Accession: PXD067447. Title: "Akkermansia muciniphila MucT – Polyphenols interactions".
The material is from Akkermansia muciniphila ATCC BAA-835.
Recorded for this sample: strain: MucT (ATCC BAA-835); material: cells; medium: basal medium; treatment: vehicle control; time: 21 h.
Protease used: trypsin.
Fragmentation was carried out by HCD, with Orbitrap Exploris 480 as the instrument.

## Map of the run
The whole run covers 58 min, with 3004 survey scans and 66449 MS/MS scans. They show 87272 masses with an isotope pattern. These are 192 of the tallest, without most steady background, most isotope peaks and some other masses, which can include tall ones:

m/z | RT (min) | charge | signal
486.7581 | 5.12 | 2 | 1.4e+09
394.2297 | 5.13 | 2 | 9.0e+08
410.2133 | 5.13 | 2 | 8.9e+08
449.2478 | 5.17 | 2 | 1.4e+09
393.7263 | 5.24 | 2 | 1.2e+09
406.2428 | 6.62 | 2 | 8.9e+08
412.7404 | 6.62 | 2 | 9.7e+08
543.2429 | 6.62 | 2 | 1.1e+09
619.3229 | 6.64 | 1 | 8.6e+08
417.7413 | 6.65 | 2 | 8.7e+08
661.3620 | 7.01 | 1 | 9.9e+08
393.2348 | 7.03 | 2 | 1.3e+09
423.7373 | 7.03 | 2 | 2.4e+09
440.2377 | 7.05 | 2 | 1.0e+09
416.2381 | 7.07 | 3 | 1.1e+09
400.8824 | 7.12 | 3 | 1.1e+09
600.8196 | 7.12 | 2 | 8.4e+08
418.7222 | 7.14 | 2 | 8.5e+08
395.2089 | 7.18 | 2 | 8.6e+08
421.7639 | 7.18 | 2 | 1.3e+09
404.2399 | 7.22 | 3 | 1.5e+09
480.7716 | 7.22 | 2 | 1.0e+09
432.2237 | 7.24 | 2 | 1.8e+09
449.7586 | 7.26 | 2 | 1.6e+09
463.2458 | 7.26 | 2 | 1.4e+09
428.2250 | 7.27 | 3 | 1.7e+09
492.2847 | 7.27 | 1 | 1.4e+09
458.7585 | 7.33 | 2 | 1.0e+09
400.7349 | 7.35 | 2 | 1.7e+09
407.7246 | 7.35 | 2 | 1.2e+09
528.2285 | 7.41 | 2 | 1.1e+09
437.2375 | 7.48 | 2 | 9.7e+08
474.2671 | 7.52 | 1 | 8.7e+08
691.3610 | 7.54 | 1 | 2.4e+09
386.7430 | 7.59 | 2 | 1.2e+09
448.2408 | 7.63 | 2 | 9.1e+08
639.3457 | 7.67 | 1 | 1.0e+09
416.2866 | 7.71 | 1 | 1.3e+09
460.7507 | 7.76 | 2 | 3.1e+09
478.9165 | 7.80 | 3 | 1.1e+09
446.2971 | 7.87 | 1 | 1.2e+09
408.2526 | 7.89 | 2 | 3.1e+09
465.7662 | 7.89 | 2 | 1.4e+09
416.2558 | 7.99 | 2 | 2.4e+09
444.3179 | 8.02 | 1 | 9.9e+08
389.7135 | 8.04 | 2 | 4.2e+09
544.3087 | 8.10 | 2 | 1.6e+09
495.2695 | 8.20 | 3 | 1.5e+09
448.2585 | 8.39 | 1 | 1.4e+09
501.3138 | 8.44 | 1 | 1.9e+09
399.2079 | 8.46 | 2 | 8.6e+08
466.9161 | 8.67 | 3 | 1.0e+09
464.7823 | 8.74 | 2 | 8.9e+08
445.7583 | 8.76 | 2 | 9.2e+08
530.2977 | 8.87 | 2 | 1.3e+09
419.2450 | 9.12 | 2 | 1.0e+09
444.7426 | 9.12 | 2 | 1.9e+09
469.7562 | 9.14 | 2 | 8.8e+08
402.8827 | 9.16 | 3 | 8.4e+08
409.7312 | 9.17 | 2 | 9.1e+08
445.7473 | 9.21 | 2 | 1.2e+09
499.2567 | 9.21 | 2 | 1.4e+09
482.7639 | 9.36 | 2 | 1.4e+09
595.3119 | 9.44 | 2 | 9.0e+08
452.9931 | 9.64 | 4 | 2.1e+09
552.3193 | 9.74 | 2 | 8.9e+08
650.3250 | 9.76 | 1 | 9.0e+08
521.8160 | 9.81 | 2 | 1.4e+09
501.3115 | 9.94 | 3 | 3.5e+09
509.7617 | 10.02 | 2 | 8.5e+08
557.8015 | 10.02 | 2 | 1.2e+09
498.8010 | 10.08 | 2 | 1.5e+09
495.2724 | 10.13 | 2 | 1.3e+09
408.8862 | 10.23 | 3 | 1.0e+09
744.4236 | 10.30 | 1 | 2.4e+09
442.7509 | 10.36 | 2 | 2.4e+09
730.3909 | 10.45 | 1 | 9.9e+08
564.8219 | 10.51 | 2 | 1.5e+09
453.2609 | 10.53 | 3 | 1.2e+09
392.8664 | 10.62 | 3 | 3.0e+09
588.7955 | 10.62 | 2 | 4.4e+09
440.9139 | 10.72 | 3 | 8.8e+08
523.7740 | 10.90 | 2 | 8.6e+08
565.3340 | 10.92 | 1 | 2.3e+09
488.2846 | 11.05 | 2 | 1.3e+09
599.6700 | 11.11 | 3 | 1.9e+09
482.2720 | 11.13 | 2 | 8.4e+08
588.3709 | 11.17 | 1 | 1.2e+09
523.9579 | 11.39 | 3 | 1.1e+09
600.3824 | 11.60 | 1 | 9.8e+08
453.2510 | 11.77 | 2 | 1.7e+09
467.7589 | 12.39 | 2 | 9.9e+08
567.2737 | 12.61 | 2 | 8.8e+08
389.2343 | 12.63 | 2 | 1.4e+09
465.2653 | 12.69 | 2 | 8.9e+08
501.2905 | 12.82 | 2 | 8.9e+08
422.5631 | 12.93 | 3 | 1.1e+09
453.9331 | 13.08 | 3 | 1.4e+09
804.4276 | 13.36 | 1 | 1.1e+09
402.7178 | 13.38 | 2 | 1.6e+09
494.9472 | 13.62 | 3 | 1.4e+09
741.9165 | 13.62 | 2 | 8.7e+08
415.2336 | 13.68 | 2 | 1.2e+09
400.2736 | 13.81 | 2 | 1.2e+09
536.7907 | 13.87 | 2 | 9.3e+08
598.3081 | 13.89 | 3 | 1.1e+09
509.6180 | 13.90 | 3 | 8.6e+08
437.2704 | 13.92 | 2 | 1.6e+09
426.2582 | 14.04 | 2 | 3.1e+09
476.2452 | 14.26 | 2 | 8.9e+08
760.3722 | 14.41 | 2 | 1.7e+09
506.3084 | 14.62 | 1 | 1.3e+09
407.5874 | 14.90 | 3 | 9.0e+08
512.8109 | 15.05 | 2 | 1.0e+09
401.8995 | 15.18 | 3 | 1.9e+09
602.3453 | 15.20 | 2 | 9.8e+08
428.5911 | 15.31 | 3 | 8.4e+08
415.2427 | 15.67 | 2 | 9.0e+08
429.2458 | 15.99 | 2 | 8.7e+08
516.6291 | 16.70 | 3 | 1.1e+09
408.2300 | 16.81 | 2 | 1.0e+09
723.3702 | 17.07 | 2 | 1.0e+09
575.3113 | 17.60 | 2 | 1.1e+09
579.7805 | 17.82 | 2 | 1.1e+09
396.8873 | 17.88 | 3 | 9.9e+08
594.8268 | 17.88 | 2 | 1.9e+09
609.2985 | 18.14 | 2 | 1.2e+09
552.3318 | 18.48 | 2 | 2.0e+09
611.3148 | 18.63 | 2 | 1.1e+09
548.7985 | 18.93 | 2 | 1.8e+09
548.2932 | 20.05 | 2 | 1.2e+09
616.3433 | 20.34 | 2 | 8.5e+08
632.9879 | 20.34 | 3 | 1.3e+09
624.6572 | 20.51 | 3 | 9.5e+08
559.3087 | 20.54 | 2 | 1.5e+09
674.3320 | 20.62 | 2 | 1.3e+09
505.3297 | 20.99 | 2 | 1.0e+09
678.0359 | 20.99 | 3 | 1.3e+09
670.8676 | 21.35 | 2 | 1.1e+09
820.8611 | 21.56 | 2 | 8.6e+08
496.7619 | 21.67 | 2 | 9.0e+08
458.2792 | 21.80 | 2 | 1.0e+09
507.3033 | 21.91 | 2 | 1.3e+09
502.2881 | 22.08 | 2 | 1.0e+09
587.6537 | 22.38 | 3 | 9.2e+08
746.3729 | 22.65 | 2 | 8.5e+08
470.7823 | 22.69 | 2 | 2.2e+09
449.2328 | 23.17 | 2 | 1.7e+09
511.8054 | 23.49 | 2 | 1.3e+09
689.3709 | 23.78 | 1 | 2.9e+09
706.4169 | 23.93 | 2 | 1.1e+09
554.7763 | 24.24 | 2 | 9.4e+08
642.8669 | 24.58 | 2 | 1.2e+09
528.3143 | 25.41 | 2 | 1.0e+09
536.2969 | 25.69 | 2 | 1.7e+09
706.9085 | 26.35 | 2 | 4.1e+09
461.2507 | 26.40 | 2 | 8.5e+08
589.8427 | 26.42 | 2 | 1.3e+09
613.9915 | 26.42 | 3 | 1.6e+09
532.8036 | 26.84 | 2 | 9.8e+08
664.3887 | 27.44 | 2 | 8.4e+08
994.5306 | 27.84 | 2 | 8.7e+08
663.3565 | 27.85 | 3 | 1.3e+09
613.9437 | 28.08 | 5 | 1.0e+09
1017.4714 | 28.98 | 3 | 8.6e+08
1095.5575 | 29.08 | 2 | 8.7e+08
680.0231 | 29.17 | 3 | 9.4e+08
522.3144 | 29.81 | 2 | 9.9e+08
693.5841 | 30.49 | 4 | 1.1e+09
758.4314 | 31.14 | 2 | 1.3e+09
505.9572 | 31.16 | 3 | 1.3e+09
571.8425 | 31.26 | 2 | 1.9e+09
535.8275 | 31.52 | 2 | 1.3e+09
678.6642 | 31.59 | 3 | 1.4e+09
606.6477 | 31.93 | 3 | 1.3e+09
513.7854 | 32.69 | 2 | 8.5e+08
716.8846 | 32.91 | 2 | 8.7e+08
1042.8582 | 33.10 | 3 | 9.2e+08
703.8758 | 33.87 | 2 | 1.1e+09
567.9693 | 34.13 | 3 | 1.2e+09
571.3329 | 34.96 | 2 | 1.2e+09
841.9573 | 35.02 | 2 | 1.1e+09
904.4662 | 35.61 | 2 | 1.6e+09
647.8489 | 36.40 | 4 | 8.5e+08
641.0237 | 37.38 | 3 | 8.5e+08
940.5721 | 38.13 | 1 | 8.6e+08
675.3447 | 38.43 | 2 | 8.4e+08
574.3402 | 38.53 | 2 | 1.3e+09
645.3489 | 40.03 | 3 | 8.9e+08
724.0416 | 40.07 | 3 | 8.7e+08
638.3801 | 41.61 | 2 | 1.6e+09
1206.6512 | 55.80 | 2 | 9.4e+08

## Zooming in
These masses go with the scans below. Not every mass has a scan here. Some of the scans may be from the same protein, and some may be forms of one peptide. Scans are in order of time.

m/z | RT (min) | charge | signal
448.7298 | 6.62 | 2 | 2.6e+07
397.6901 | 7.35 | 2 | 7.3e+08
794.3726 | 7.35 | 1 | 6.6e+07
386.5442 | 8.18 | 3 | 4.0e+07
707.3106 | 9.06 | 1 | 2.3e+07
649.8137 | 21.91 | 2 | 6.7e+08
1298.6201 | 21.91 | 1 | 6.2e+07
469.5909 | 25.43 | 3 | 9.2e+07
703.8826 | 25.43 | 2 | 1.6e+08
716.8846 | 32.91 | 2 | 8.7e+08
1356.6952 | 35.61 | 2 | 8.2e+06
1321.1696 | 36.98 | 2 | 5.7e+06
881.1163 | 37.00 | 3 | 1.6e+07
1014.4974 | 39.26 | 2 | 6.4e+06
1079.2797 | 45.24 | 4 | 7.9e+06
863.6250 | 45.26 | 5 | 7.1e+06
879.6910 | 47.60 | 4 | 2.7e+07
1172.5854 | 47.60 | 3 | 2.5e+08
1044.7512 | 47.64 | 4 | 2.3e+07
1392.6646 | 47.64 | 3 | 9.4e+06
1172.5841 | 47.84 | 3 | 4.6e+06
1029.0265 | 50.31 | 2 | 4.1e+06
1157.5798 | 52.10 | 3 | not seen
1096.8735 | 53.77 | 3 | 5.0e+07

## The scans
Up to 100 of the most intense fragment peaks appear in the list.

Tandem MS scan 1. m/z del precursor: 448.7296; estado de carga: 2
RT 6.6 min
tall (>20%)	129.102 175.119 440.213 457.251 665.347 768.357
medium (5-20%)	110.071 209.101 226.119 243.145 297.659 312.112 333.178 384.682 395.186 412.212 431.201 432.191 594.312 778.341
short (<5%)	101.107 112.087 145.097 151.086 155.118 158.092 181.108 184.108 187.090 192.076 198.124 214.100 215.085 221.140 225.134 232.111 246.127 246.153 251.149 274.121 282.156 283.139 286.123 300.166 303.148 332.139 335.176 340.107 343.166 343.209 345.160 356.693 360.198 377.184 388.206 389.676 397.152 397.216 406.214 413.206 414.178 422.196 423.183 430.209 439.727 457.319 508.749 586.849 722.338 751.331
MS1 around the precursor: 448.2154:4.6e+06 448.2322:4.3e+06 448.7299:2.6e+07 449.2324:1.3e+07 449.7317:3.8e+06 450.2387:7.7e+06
Interpretation: KCAHPNAR
P(correct): 0.99
Identified fragments:
101.107 a(1)
110.071 immonium H
112.087 immonium R-NH3
158.092 y(1)-NH3
175.119 y(1)
181.108 AH-CO internal
209.101 AH internal
214.100 b(2)-H2O
215.085 b(2)-NH3
232.111 b(2)
246.153 y(2)
283.139 PNA internal
286.123 b(3)-NH3
297.659 y(5)^2
303.148 b(3)
312.112 CAH internal
333.178 y(6)^2
360.198 y(3)
384.682 y(7)^2
422.196 b(4)-H2O
423.183 b(4)-NH3
439.727 precursor-H2O^2
457.251 y(4)
594.312 y(5)
665.347 y(6)
722.338 b(7)
751.331 y(7)-NH3
768.357 y(7)

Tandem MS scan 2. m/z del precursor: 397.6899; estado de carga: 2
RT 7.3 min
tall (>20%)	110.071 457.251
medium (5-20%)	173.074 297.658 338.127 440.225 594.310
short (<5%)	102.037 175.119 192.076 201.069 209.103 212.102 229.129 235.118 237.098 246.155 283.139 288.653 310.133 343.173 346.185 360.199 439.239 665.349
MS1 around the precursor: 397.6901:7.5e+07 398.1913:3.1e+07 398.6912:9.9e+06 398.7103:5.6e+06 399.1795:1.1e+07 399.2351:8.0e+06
Relative to scan 1, the neutral mass is about 102.08 Da lighter. Shared peaks include scan 1's y(1), y(2), y(3), y(4), y(5), y(5)^2 and y(6). Shifted by that mass: that scan's b(3) to 201.069 (b(2) here).
Interpretation: (+26)-CAHPNAR
P(correct): 0.85
Identified fragments:
102.037 a(1)
110.071 immonium H
173.074 a(2)
175.119 y(1)
201.069 b(2)
209.103 AH internal
212.102 PN internal
229.129 y(4)^2
235.118 HP internal
246.155 y(2)
283.139 PNA internal
297.658 y(5)^2
310.133 a(3)
338.127 b(3)
343.173 y(3)-NH3
360.199 y(3)
439.239 y(4)-H2O
440.225 y(4)-NH3
457.251 y(4)
594.310 y(5)
665.349 y(6)

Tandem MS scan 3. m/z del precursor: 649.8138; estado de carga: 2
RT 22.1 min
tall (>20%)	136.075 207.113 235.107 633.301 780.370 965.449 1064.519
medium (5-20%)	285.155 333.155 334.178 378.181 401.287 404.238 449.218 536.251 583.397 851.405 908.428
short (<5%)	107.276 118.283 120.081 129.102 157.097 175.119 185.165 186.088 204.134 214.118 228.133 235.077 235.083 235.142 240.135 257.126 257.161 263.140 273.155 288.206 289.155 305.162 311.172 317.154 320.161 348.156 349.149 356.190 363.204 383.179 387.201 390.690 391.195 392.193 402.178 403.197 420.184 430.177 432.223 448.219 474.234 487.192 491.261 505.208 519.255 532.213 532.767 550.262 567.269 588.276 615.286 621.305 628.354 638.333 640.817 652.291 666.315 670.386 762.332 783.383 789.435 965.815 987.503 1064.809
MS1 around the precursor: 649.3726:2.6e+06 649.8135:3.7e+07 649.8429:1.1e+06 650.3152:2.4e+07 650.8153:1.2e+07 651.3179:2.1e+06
Interpretation: AYVGGAFPSAC(pam)GK
P(correct): 0.90
Identified fragments:
120.081 immonium F
129.102 y(1)-H2O
136.075 immonium Y
157.097 VG internal
186.088 GGA internal
204.134 y(2)
207.113 a(2)
214.118 VGG internal
235.107 b(2)
235.142 YV-CO internal
263.140 YV internal
285.155 VGGA internal
317.154 y(6)^2
320.161 YVG internal
333.155 GGAF internal
334.178 b(3)
363.204 a(4)
378.181 y(3)
390.690 y(7)^2
391.195 b(4)
403.197 AFPS internal
430.177 PSAC(pam) internal
448.219 b(5)
449.218 y(4)
491.261 a(6)
519.255 b(6)
532.767 y(11)^2
536.251 y(5)
615.286 y(6)-H2O
633.301 y(6)
780.370 y(7)
851.405 y(8)
908.428 y(9)
965.449 y(10)
1064.519 y(11)

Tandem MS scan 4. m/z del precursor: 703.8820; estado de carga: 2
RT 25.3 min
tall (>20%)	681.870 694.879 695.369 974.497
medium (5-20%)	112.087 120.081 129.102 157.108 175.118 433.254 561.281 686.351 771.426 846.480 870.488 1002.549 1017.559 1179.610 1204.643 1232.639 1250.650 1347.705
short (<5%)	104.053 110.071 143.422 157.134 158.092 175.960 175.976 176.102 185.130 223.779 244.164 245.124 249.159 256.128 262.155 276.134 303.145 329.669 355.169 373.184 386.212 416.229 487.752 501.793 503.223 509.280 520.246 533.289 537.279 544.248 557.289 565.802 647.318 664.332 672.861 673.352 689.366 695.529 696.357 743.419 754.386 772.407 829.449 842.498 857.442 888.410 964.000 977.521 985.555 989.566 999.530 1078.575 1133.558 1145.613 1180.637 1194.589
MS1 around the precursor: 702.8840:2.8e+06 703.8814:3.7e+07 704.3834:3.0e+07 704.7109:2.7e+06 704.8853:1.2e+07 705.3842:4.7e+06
Interpretation: RATTMPLVFQSR
P(correct): 0.99
Identified fragments:
104.053 immonium M
112.087 immonium R-NH3
120.081 immonium F
157.108 y(1)-H2O
158.092 y(1)-NH3
175.118 y(1)
245.124 y(2)-NH3
262.155 y(2)
276.134 FQ internal
329.669 b(6)^2
373.184 y(3)-NH3
386.212 b(7)^2
509.280 b(9)^2
520.246 y(4)-NH3
533.289 a(5)
537.279 y(4)
544.248 b(5)-NH3
561.281 b(5)
694.879 precursor-H2O^2
695.369 precursor-NH3^2
743.419 a(7)
754.386 b(7)-NH3
771.426 b(7)
829.449 y(7)-NH3
846.480 y(7)
870.488 b(8)
977.521 y(8)
999.530 b(9)-H2O
1017.559 b(9)
1078.575 y(9)
1145.613 b(10)
1179.610 y(10)
1204.643 a(11)
1232.639 b(11)
1250.650 y(11)

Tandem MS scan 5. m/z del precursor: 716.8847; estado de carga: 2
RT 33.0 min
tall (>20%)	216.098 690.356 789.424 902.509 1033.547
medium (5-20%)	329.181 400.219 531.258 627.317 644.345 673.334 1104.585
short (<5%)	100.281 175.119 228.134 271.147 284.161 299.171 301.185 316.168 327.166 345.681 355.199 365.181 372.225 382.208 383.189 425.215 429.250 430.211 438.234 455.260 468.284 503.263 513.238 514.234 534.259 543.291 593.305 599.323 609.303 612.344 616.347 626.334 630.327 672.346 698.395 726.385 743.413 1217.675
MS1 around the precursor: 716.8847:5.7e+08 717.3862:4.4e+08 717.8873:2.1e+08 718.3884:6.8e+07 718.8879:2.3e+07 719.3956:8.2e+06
Interpretation: TNLAMLVPPASYR
P(correct): 0.99
Identified fragments:
175.119 y(1)
216.098 b(2)
228.134 NL internal
299.171 NLA internal
301.185 a(3)
316.168 LAM internal
329.181 b(3)
345.681 y(6)^2
372.225 a(4)
382.208 b(4)-H2O
383.189 b(4)-NH3
400.219 b(4)
425.215 y(3)
429.250 LAML internal
430.211 NLAM internal
503.263 a(5)
514.234 b(5)-NH3
531.258 b(5)
593.305 y(5)
616.347 a(6)
626.334 b(6)-H2O
627.317 b(6)-NH3
644.345 b(6)
672.346 y(6)-H2O
673.334 y(6)-NH3
690.356 y(6)
726.385 b(7)-NH3
743.413 b(7)
789.424 y(7)
902.509 y(8)
1033.547 y(9)
1104.585 y(10)
1217.675 y(11)

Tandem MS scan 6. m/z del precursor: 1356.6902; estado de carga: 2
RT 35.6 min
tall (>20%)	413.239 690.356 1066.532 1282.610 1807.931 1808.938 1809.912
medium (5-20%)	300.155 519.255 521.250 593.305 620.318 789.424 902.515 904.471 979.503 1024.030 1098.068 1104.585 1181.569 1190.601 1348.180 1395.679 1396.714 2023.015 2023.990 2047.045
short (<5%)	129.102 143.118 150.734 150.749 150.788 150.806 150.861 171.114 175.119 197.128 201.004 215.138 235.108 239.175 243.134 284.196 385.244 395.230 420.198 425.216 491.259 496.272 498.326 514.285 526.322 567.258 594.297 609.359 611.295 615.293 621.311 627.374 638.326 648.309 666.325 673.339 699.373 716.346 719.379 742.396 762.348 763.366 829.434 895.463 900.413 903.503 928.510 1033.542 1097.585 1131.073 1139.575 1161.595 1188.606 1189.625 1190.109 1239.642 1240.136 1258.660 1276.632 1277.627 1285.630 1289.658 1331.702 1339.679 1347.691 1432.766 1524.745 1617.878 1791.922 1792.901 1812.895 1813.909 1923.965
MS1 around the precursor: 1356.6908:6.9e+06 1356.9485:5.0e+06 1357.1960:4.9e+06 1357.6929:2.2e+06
Relative to scan 3, this peptide measures about 1413.75 Da heavier. Shared peaks include that scan's b(2) and b(6). Shifted by that mass, divided by the ion's charge: scan 3's y(2) to 1617.878 (y(15) here), y(3) to 1791.922 (y(16) here), y(6) to 2047.045 (y(19) here), y(6)^2 to 1024.030 (y(19)^2 here), y(11)^2 to 1239.642 (y(24)^2 here).
Interpretation: AYVGGAFPSAC(pam)GKTNLAMLVPPASYR
P(correct): 0.70
Identified fragments:
175.119 y(1)
235.108 b(2)
425.216 y(3)
491.259 a(6)
519.255 b(6)
593.305 y(5)
615.293 PSAC(pam)GK internal
638.326 a(7)
648.309 b(7)-H2O
666.325 b(7)
673.339 y(6)-NH3
690.356 y(6)
763.366 b(8)
789.424 y(7)
902.515 y(8)
1024.030 y(19)^2
1033.542 y(9)
1104.585 y(10)
1161.595 y(22)^2
1181.569 y(23)-NH3^2
1190.109 y(23)^2
1239.642 y(24)^2
1240.136 y(24)^2+i
1331.702 y(12)
1347.691 precursor-H2O^2
1348.180 precursor-NH3^2
1432.766 y(13)
1617.878 y(15)
1791.922 y(16)
1923.965 b(19)
2023.015 b(20)
2047.045 y(19)

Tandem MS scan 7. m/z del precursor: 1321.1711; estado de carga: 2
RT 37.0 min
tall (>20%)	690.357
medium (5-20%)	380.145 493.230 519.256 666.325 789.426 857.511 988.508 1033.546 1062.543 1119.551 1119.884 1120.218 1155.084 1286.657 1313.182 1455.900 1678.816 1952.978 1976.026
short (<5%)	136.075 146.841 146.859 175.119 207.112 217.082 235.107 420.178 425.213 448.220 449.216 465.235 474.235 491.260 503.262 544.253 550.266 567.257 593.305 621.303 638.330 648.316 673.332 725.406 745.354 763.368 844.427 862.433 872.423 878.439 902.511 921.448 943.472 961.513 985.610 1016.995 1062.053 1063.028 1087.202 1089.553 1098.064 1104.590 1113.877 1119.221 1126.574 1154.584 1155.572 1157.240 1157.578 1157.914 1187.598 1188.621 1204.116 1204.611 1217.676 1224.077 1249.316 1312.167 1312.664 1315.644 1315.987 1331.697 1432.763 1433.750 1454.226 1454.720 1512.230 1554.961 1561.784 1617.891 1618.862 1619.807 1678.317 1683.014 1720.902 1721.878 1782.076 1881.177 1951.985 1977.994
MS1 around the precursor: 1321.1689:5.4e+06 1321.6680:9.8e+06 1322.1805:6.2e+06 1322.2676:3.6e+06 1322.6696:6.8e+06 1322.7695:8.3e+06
Relative to scan 5, this peptide measures about 1208.57 Da heavier. The peaks in common include that scan's y(3), y(5), y(6), y(7), y(8), y(9), y(10) and y(11). Moved by the same mass: that scan's b(7) to 1951.985 (b(20) here).
Interpretation: AYVGGAFPSACGKTNLAMLVPPASYR
P(correct): 0.99
Identified fragments:
136.075 immonium Y
175.119 y(1)
207.112 a(2)
235.107 b(2)
425.213 y(3)
448.220 b(5)
491.260 a(6)
519.256 b(6)
544.253 PSACGK internal
593.305 y(5)
638.330 a(7)
648.316 b(7)-H2O
666.325 b(7)
673.332 y(6)-NH3
690.357 y(6)
789.426 y(7)
902.511 y(8)
921.448 b(10)
988.508 y(19)^2
1033.546 y(9)
1062.053 y(20)^2
1104.590 y(10)
1154.584 y(23)^2
1155.084 y(23)^2+i
1204.116 y(24)^2
1204.611 y(24)^2+i
1217.676 y(11)
1312.167 precursor-H2O^2
1312.664 precursor-NH3^2
1432.763 y(13)
1617.891 y(15)
1720.902 y(16)
1951.985 b(20)
1952.978 b(20)+i
1976.026 y(19)

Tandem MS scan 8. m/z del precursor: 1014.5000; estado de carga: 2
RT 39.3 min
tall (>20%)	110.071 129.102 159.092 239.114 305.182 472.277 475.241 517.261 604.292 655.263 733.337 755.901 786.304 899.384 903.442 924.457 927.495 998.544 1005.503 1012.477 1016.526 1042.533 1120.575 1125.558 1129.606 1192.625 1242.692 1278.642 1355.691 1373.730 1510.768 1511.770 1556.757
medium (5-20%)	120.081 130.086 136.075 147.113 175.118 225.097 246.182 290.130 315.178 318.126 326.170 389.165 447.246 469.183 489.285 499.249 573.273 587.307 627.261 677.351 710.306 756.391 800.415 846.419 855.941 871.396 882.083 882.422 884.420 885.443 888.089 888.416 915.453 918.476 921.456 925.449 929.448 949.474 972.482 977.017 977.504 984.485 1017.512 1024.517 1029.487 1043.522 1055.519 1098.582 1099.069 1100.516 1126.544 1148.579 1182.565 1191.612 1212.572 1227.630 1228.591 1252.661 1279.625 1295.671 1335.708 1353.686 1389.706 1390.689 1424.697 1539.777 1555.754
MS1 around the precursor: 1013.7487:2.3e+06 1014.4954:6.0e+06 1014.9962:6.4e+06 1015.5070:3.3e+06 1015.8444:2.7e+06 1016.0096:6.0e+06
Interpretation: WMAEHMLLLGIESPDGTK
P(correct): 0.99
Identified fragments:
110.071 immonium H
129.102 y(1)-H2O
130.086 y(1)-NH3
147.113 y(1)
159.092 immonium W
290.130 a(2)
305.182 y(3)
318.126 b(2)
389.165 b(3)
469.183 MAEH internal
499.249 y(5)-H2O
517.261 y(5)
604.292 y(6)
655.263 b(5)
733.337 y(7)
755.901 y(14)^2
786.304 b(6)
846.419 y(8)
855.941 y(16)^2
871.396 a(7)
885.443 y(9)-H2O
899.384 b(7)
903.442 y(9)
921.456 y(17)^2
984.485 a(8)
1005.503 precursor-H2O^2
1012.477 b(8)
1016.526 y(10)
1125.558 b(9)
1129.606 y(11)
1182.565 b(10)
1242.692 y(12)
1295.671 b(11)
1373.730 y(13)
1424.697 b(12)
1510.768 y(14)
1511.770 y(14)+i
Probable co-eluting peptide: HSLHPDIEIPITWKWVG [z=2] - b(2) 225.097, b(4) 475.241, y(4) 489.285, b(8) 929.448, b(9) 1042.533, b(11) 1252.661

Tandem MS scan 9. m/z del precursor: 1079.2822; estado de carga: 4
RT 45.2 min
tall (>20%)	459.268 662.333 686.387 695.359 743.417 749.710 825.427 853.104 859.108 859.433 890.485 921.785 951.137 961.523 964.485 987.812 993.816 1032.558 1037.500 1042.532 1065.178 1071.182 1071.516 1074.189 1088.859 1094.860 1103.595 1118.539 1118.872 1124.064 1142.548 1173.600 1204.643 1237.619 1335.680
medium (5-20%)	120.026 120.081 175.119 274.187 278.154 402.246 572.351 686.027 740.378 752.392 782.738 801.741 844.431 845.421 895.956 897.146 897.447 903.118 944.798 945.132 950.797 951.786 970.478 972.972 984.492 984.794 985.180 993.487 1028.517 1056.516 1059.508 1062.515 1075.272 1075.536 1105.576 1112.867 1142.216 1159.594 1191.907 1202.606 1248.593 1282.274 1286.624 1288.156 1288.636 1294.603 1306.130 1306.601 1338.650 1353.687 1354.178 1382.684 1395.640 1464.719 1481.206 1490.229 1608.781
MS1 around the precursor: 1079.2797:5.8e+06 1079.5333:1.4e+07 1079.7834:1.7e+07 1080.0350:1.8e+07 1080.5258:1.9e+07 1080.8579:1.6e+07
Interpretation: RATTMPLVFQSRDWTHGVYVGATMGSEMTAAAFGNIGQVR
P(correct): 0.99
Identified fragments:
120.081 immonium F
175.119 y(1)
274.187 y(2)
402.246 y(3)
459.268 y(4)
572.351 y(5)
662.333 b(17)^3
686.387 y(6)
695.359 b(18)^3
743.417 y(7)
749.710 b(19)^3
752.392 b(13)^2
782.738 b(20)^3
801.741 b(21)^3
825.427 b(22)^3
845.421 b(14)^2
859.108 b(23)^3
890.485 y(8)
895.956 b(15)^2
921.785 b(25)^3
950.797 b(26)^3
951.137 b(26)^3+i
961.523 y(9)
964.485 b(16)^2
984.492 b(17)-NH3^2
993.816 b(27)^3
1032.558 y(10)
1037.500 b(28)^3
1042.532 b(18)^2
1071.182 b(29)^3
1071.516 b(29)^3+i
1094.860 b(30)^3
1103.595 y(11)
1118.539 b(31)^3
1118.872 b(31)^3+i
1124.064 b(19)^2
1142.216 b(32)^3
1142.548 b(32)^3+i
1173.600 b(20)^2
1204.643 y(12)
1237.619 b(22)^2
1288.156 b(23)^2
1335.680 y(13)
1353.687 b(24)^2
1354.178 b(24)^2+i
1464.719 y(14)
1481.206 b(27)-H2O^2
1490.229 b(27)^2
1608.781 y(16)

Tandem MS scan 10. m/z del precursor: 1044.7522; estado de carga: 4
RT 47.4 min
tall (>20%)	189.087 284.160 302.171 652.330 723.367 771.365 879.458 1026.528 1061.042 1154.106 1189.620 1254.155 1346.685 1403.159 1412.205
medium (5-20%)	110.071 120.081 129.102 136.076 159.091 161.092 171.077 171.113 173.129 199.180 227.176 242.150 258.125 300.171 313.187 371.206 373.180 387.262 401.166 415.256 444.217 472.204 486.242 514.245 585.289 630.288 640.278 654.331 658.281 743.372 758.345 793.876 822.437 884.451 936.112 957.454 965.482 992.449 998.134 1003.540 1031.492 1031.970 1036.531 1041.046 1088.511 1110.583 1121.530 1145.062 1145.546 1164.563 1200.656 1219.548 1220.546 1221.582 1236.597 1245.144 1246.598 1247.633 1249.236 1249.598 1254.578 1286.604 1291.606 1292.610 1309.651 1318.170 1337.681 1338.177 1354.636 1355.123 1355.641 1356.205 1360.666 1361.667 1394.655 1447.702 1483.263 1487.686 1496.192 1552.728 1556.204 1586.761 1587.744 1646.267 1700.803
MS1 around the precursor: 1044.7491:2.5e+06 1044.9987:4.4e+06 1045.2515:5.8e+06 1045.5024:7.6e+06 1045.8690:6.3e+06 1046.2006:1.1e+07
Interpretation: TSIIGDDIAWIWPHEDGTFHAINPENGYFGVAPGTSYK
P(correct): 0.90
Identified fragments:
110.071 immonium H
120.081 immonium F
129.102 y(1)-H2O
136.076 immonium Y
159.091 immonium W
161.092 a(2)
171.077 b(2)-H2O
171.113 IG internal
189.087 b(2)
199.180 II-CO internal
227.176 II internal
258.125 AW internal
284.160 b(3)-H2O
300.171 WI internal
302.171 b(3)
371.206 IAW internal
387.262 a(4)
401.166 IGDD internal
415.256 b(4)
652.330 y(6)
723.367 y(7)
793.876 y(15)^2
822.437 y(8)
879.458 y(9)
1026.528 y(10)
1221.582 y(23)^2
1246.598 y(12)
1254.578 y(34)^3
1286.604 b(23)-H2O^2
1354.636 y(25)^2
1360.666 y(13)
1361.667 y(13)+i
1394.655 y(26)-NH3^2
1403.159 y(26)^2
1487.686 y(27)-NH3^2
1496.192 y(27)^2
1552.728 y(28)^2
1586.761 y(15)
1700.803 y(16)

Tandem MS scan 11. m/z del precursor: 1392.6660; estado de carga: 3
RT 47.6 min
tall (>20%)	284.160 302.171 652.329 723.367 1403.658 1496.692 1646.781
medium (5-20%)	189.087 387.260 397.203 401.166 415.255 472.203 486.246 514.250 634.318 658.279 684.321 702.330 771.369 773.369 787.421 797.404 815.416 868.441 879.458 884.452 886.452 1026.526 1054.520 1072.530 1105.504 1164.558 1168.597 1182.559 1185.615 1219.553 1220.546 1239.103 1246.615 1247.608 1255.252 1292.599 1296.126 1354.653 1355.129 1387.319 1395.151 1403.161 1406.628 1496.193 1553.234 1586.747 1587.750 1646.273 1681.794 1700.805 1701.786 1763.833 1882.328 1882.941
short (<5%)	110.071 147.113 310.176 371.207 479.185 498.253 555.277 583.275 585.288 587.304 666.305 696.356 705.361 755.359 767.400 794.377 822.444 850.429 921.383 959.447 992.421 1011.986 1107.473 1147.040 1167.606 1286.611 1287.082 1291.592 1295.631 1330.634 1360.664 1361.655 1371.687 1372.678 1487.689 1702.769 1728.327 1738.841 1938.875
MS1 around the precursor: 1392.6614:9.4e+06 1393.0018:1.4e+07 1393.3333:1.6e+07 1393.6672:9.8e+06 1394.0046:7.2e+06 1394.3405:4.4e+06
Same neutral mass as scan 10, in a different charge state and at about the same time. The peaks in common include scan 10's y(7), y(9), y(10), y(12), y(13), y(15), y(16) and y(27)^2.
Interpretation: TSIIGDDIAWIWPHEDGTFHAINPENGYFGVAPGTSYK
P(correct): 0.99
Identified fragments:
110.071 immonium H
147.113 y(1)
189.087 b(2)
284.160 b(3)-H2O
302.171 b(3)
310.176 y(2)
371.207 IAW internal
387.260 a(4)
401.166 IGDD internal
415.255 b(4)
479.185 PHED internal
498.253 y(4)
555.277 y(5)
587.304 b(6)
634.318 y(6)-H2O
652.329 y(6)
684.321 b(7)-H2O
702.330 b(7)
705.361 y(7)-H2O
723.367 y(7)
787.421 a(8)
797.404 b(8)-H2O
815.416 b(8)
868.441 b(9)-H2O
879.458 y(9)
886.452 b(9)
1026.526 y(10)
1054.520 b(10)-H2O
1072.530 b(10)
1167.606 b(11)-H2O
1185.615 b(11)
1246.615 y(12)
1247.608 y(12)+i
1286.611 b(23)-H2O^2
1295.631 b(23)^2
1360.664 y(13)
1371.687 b(12)
1372.678 b(12)+i
1496.193 y(27)^2
1586.747 y(15)
1587.750 y(15)+i
1700.805 y(16)

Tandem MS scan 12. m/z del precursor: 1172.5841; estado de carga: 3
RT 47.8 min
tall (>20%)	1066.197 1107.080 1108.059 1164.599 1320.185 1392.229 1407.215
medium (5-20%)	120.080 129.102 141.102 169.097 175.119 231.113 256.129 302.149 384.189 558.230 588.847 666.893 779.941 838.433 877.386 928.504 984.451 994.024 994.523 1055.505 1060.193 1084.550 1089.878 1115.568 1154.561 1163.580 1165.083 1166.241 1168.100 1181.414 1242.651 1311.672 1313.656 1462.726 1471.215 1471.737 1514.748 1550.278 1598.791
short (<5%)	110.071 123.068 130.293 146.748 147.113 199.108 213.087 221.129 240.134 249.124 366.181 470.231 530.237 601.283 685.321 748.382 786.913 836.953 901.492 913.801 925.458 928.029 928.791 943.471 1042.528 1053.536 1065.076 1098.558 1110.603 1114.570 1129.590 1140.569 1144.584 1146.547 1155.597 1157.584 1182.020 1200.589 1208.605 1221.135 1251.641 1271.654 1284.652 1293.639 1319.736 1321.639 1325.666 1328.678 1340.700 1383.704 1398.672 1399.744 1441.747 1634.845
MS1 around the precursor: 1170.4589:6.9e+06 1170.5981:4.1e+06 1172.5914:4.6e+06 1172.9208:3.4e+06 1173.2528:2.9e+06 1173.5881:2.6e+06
Interpretation: FTAPASQC(pam)PTIDPEWQNPEGVSLSAILFGGRR
P(correct): 0.90
Identified fragments:
120.080 immonium F
141.102 AP-CO internal
169.097 AP internal
175.119 y(1)
199.108 PT internal
213.087 DP internal
221.129 a(2)
231.113 b(2)-H2O
240.134 APA internal
249.124 b(2)
256.129 PAS internal
302.149 b(3)-H2O
384.189 PASQ internal
558.230 EWQN internal
588.847 y(11)^2
666.893 y(13)^2
685.321 b(7)-H2O
779.941 y(15)^2
836.953 y(16)^2
877.386 b(8)
994.024 y(18)^2
994.523 y(18)^2+i
1066.197 y(29)^3
1089.878 y(30)^3
1098.558 y(20)-NH3^2
1107.080 y(20)^2
1155.597 y(21)-H2O^2
1164.599 y(21)^2
1221.135 y(22)^2
1271.654 y(23)^2
1311.672 y(24)-NH3^2
1320.185 y(24)^2
1398.672 y(25)-NH3^2
1407.215 y(25)^2
1462.726 y(26)-NH3^2
1471.215 y(26)^2
1514.748 y(27)^2
1550.278 y(28)^2
1598.791 y(29)^2

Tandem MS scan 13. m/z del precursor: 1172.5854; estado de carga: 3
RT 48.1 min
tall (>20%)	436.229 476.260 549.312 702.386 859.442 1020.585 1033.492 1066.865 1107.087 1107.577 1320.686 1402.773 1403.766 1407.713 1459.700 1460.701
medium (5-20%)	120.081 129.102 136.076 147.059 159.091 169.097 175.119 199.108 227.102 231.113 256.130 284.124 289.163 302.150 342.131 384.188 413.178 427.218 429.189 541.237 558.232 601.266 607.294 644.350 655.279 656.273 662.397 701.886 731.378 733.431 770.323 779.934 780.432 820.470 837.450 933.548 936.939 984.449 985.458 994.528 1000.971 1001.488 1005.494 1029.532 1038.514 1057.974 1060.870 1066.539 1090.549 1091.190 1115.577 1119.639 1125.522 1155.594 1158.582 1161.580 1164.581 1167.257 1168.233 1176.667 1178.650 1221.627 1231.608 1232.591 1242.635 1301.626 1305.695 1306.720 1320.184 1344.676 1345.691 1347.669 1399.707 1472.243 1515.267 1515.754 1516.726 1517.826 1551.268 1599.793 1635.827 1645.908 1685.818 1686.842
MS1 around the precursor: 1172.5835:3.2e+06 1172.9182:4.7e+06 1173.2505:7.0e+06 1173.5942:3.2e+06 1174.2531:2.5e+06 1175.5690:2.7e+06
Interpretation: ARFTAPASQCPTIDPEWQNPEGVSLSAILFGGR
P(correct): 0.99
Identified fragments:
120.081 immonium F
159.091 immonium W
175.119 y(1)
256.130 PAS internal
284.124 PEG internal
289.163 y(3)
342.131 DPE internal
384.188 PASQ internal
413.178 PEW internal
427.218 PTID internal
429.189 WQN internal
436.229 y(4)
476.260 b(4)
541.237 PEWQ internal
549.312 y(5)
558.232 EWQN internal
607.294 b(12)-H2O^2
644.350 b(6)
655.279 PEWQN internal
662.397 y(6)
701.886 y(14)^2
702.386 y(14)^2+i
733.431 y(7)
820.470 y(8)
933.548 y(9)
1005.494 a(10)
1020.585 y(10)
1033.492 b(10)
1119.639 y(11)
1176.667 y(12)
1231.608 b(12)
1305.695 y(13)
1344.676 b(13)
1345.691 b(13)+i
1402.773 y(14)
1403.766 y(14)+i
1459.700 b(14)
1460.701 b(14)+i
1635.827 y(31)-H2O^2
1685.818 b(16)

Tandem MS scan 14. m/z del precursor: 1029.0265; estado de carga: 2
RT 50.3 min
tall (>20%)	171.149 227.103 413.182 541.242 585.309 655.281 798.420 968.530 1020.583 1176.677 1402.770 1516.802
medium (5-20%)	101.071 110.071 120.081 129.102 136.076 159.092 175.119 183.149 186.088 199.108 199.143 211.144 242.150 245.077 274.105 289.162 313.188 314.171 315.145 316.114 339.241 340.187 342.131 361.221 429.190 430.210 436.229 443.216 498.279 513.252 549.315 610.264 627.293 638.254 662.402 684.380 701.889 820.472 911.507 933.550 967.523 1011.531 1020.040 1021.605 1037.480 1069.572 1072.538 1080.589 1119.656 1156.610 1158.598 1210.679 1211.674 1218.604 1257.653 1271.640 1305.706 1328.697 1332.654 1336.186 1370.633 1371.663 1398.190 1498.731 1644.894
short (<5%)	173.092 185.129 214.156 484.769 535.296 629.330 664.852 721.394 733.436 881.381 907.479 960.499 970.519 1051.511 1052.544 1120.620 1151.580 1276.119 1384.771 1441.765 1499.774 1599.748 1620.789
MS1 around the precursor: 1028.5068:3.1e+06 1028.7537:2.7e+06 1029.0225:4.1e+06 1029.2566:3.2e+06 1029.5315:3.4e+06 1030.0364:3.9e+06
Relative to scan 13, the neutral mass is about 1458.70 Da lighter. The peaks in common include scan 13's y(8), y(9), y(10), y(11), y(12), y(13), y(14) and y(14)^2.
Interpretation: PEWQNPEGVSLSAILFGGR
P(correct): 0.99
Identified fragments:
101.071 immonium Q
120.081 immonium F
159.092 immonium W
175.119 y(1)
185.129 AI internal
199.108 a(2)
227.103 b(2)
289.162 y(3)
315.145 WQ internal
413.182 b(3)
429.190 WQN internal
436.229 y(4)
541.242 b(4)
549.315 y(5)
627.293 a(5)
638.254 b(5)-NH3
655.281 b(5)
662.402 y(6)
701.889 y(14)^2
733.436 y(7)
820.472 y(8)
881.381 b(7)
933.550 y(9)
1020.583 y(10)
1037.480 b(9)
1119.656 y(11)
1176.677 y(12)
1305.706 y(13)
1384.771 y(14)-H2O
1402.770 y(14)
1499.774 y(15)-NH3
1516.802 y(15)

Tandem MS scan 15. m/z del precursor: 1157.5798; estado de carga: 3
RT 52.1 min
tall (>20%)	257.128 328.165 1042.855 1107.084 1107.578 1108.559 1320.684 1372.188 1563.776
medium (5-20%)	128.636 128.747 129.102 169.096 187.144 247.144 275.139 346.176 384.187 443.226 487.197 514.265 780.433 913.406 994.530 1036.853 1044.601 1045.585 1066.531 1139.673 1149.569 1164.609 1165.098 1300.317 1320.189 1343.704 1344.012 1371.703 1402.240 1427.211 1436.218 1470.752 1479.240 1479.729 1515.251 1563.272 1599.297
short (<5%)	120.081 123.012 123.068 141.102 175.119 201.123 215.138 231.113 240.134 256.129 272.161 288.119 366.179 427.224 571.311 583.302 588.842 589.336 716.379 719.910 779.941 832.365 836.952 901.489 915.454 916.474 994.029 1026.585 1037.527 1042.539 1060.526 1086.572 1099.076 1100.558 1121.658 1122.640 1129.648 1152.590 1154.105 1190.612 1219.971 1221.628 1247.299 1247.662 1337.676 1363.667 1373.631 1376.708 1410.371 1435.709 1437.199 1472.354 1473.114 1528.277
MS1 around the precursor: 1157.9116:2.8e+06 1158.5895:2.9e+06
Interpretation: (+26)-FTAPASQCPTIDPEWQNPEGVSLSAILFGGRR
P(correct): 0.40
Identified fragments:
120.081 immonium F
175.119 y(1)
240.134 APA internal
247.144 a(2)
256.129 PAS internal
257.128 b(2)-H2O
272.161 LSA internal
275.139 b(2)
328.165 b(3)-H2O
346.176 b(3)
384.187 PASQ internal
443.226 b(4)
487.197 PASQC internal
514.265 b(5)
588.842 y(11)^2
779.941 y(15)^2
832.365 b(8)
836.952 y(16)^2
994.029 y(18)^2
994.530 y(18)^2+i
1107.084 y(20)^2
1107.578 y(20)^2+i
1164.609 y(21)^2
1320.189 y(24)^2
1371.703 y(25)^2
1427.211 y(26)-NH3^2
1435.709 y(26)^2
1436.218 y(26)^2+i
1479.240 y(27)^2
1479.729 y(27)^2+i
1563.272 y(29)^2

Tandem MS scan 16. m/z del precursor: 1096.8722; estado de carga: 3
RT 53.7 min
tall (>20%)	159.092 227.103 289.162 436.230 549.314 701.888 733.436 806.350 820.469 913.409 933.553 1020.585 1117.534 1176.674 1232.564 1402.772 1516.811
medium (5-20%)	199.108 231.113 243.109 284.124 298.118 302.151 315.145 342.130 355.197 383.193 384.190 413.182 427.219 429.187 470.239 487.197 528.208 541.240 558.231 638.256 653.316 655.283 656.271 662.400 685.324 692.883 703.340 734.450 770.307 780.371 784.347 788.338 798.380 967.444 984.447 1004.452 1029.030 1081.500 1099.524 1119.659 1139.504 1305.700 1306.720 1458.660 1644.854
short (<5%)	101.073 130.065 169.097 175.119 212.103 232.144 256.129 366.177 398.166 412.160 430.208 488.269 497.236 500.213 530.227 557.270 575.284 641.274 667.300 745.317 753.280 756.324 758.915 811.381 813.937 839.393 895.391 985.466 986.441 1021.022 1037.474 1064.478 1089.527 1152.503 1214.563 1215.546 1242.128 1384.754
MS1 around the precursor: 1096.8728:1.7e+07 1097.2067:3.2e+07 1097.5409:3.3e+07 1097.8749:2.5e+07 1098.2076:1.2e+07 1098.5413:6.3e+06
Against scan 13, this peptide measures about 227.14 Da lighter. The peaks in common include scan 13's y(7), y(8), y(9), y(10), y(11), y(12), y(14) and y(14)^2. Moved by the same mass: scan 13's b(10) to 806.350 (b(8) here), b(12) to 1004.452 (b(10) here), b(13) to 1117.534 (b(11) here), b(14) to 1232.564 (b(12) here), b(16) to 1458.660 (b(14) here).
Interpretation: FTAPASQCPTIDPEWQNPEGVSLSAILFGGR
P(correct): 0.99
Identified fragments:
159.092 immonium W
169.097 AP internal
175.119 y(1)
199.108 PT internal
212.103 NP internal
227.103 PE internal
231.113 b(2)-H2O
232.144 y(2)
243.109 QN internal
256.129 PAS internal
284.124 PEG internal
289.162 y(3)
302.151 b(3)-H2O
315.145 WQ internal
342.130 DPE internal
383.193 PEGV internal
384.190 PASQ internal
398.166 NPEG internal
413.182 PEW internal
427.219 PTID internal
429.187 WQN internal
436.230 y(4)
470.239 b(5)-H2O
487.197 PASQC internal
528.208 DPEW internal
541.240 PEWQ internal
549.314 y(5)
557.270 b(6)-H2O
558.231 EWQN internal
575.284 b(6)
653.316 PTIDPE internal
655.283 PEWQN internal
662.400 y(6)
685.324 b(7)-H2O
692.883 y(14)-H2O^2
701.888 y(14)^2
703.340 b(7)
733.436 y(7)
758.915 y(15)^2
788.338 b(8)-H2O
806.350 b(8)
813.937 y(16)-H2O^2
820.469 y(8)
933.553 y(9)
986.441 b(10)-H2O
1004.452 b(10)
1020.585 y(10)
1029.030 y(19)^2
1099.524 b(11)-H2O
1117.534 b(11)
1119.659 y(11)
1176.674 y(12)
1214.563 b(12)-H2O
1215.546 b(12)-NH3
1232.564 b(12)
1242.128 y(23)^2
1384.754 y(14)-H2O
1402.772 y(14)
1458.660 b(14)
1516.811 y(15)

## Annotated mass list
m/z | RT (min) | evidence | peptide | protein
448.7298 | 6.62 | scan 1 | KCAHPNAR | pckG
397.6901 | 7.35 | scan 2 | (+26)-CAHPNAR | pckG
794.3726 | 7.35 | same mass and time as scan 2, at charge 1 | (+26)-CAHPNAR | pckG
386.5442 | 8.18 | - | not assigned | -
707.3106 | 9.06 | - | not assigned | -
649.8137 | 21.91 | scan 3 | AYVGGAFPSAC(pam)GK | pckG
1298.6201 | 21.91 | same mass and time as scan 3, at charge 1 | AYVGGAFPSAC(pam)GK | pckG
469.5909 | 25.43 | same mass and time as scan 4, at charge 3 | RATTMPLVFQSR | pckG
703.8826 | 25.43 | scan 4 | RATTMPLVFQSR | pckG
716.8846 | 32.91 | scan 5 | TNLAMLVPPASYR | pckG
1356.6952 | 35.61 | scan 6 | AYVGGAFPSAC(pam)GKTNLAMLVPPASYR (uncertain) | pckG, if the peptide is right
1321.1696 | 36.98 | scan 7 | AYVGGAFPSACGKTNLAMLVPPASYR | pckG
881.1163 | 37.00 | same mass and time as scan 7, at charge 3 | AYVGGAFPSACGKTNLAMLVPPASYR | pckG
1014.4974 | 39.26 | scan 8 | WMAEHMLLLGIESPDGTK | pckG
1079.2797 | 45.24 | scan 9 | RATTMPLVFQSRDWTHGVYVGATMGSEMTAAAFGNIGQVR | pckG
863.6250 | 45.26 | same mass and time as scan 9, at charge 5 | RATTMPLVFQSRDWTHGVYVGATMGSEMTAAAFGNIGQVR | pckG
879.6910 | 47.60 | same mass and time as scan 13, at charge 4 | ARFTAPASQCPTIDPEWQNPEGVSLSAILFGGR | pckG
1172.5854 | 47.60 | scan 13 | ARFTAPASQCPTIDPEWQNPEGVSLSAILFGGR | pckG
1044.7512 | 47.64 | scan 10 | TSIIGDDIAWIWPHEDGTFHAINPENGYFGVAPGTSYK | pckG
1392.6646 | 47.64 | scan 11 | TSIIGDDIAWIWPHEDGTFHAINPENGYFGVAPGTSYK | pckG
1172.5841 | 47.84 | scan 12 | FTAPASQC(pam)PTIDPEWQNPEGVSLSAILFGGRR | pckG
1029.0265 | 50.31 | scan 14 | PEWQNPEGVSLSAILFGGR | pckG
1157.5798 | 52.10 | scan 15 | (+26)-FTAPASQCPTIDPEWQNPEGVSLSAILFGGRR (only a guess) | pckG, if the peptide is right
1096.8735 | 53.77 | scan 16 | FTAPASQCPTIDPEWQNPEGVSLSAILFGGR | pckG

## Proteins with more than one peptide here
- Scans 1, 2, 3, 4, 5, 7, 8, 9, 10, 11, 12, 13, 14 and 16: 13 peptides of Phosphoenolpyruvate carboxykinase [GTP] (pckG, B2URF0). These scans cover residues 246-289, 295-332 and 386-464 of its 608 residues. Scans 6 and 15 may belong here too.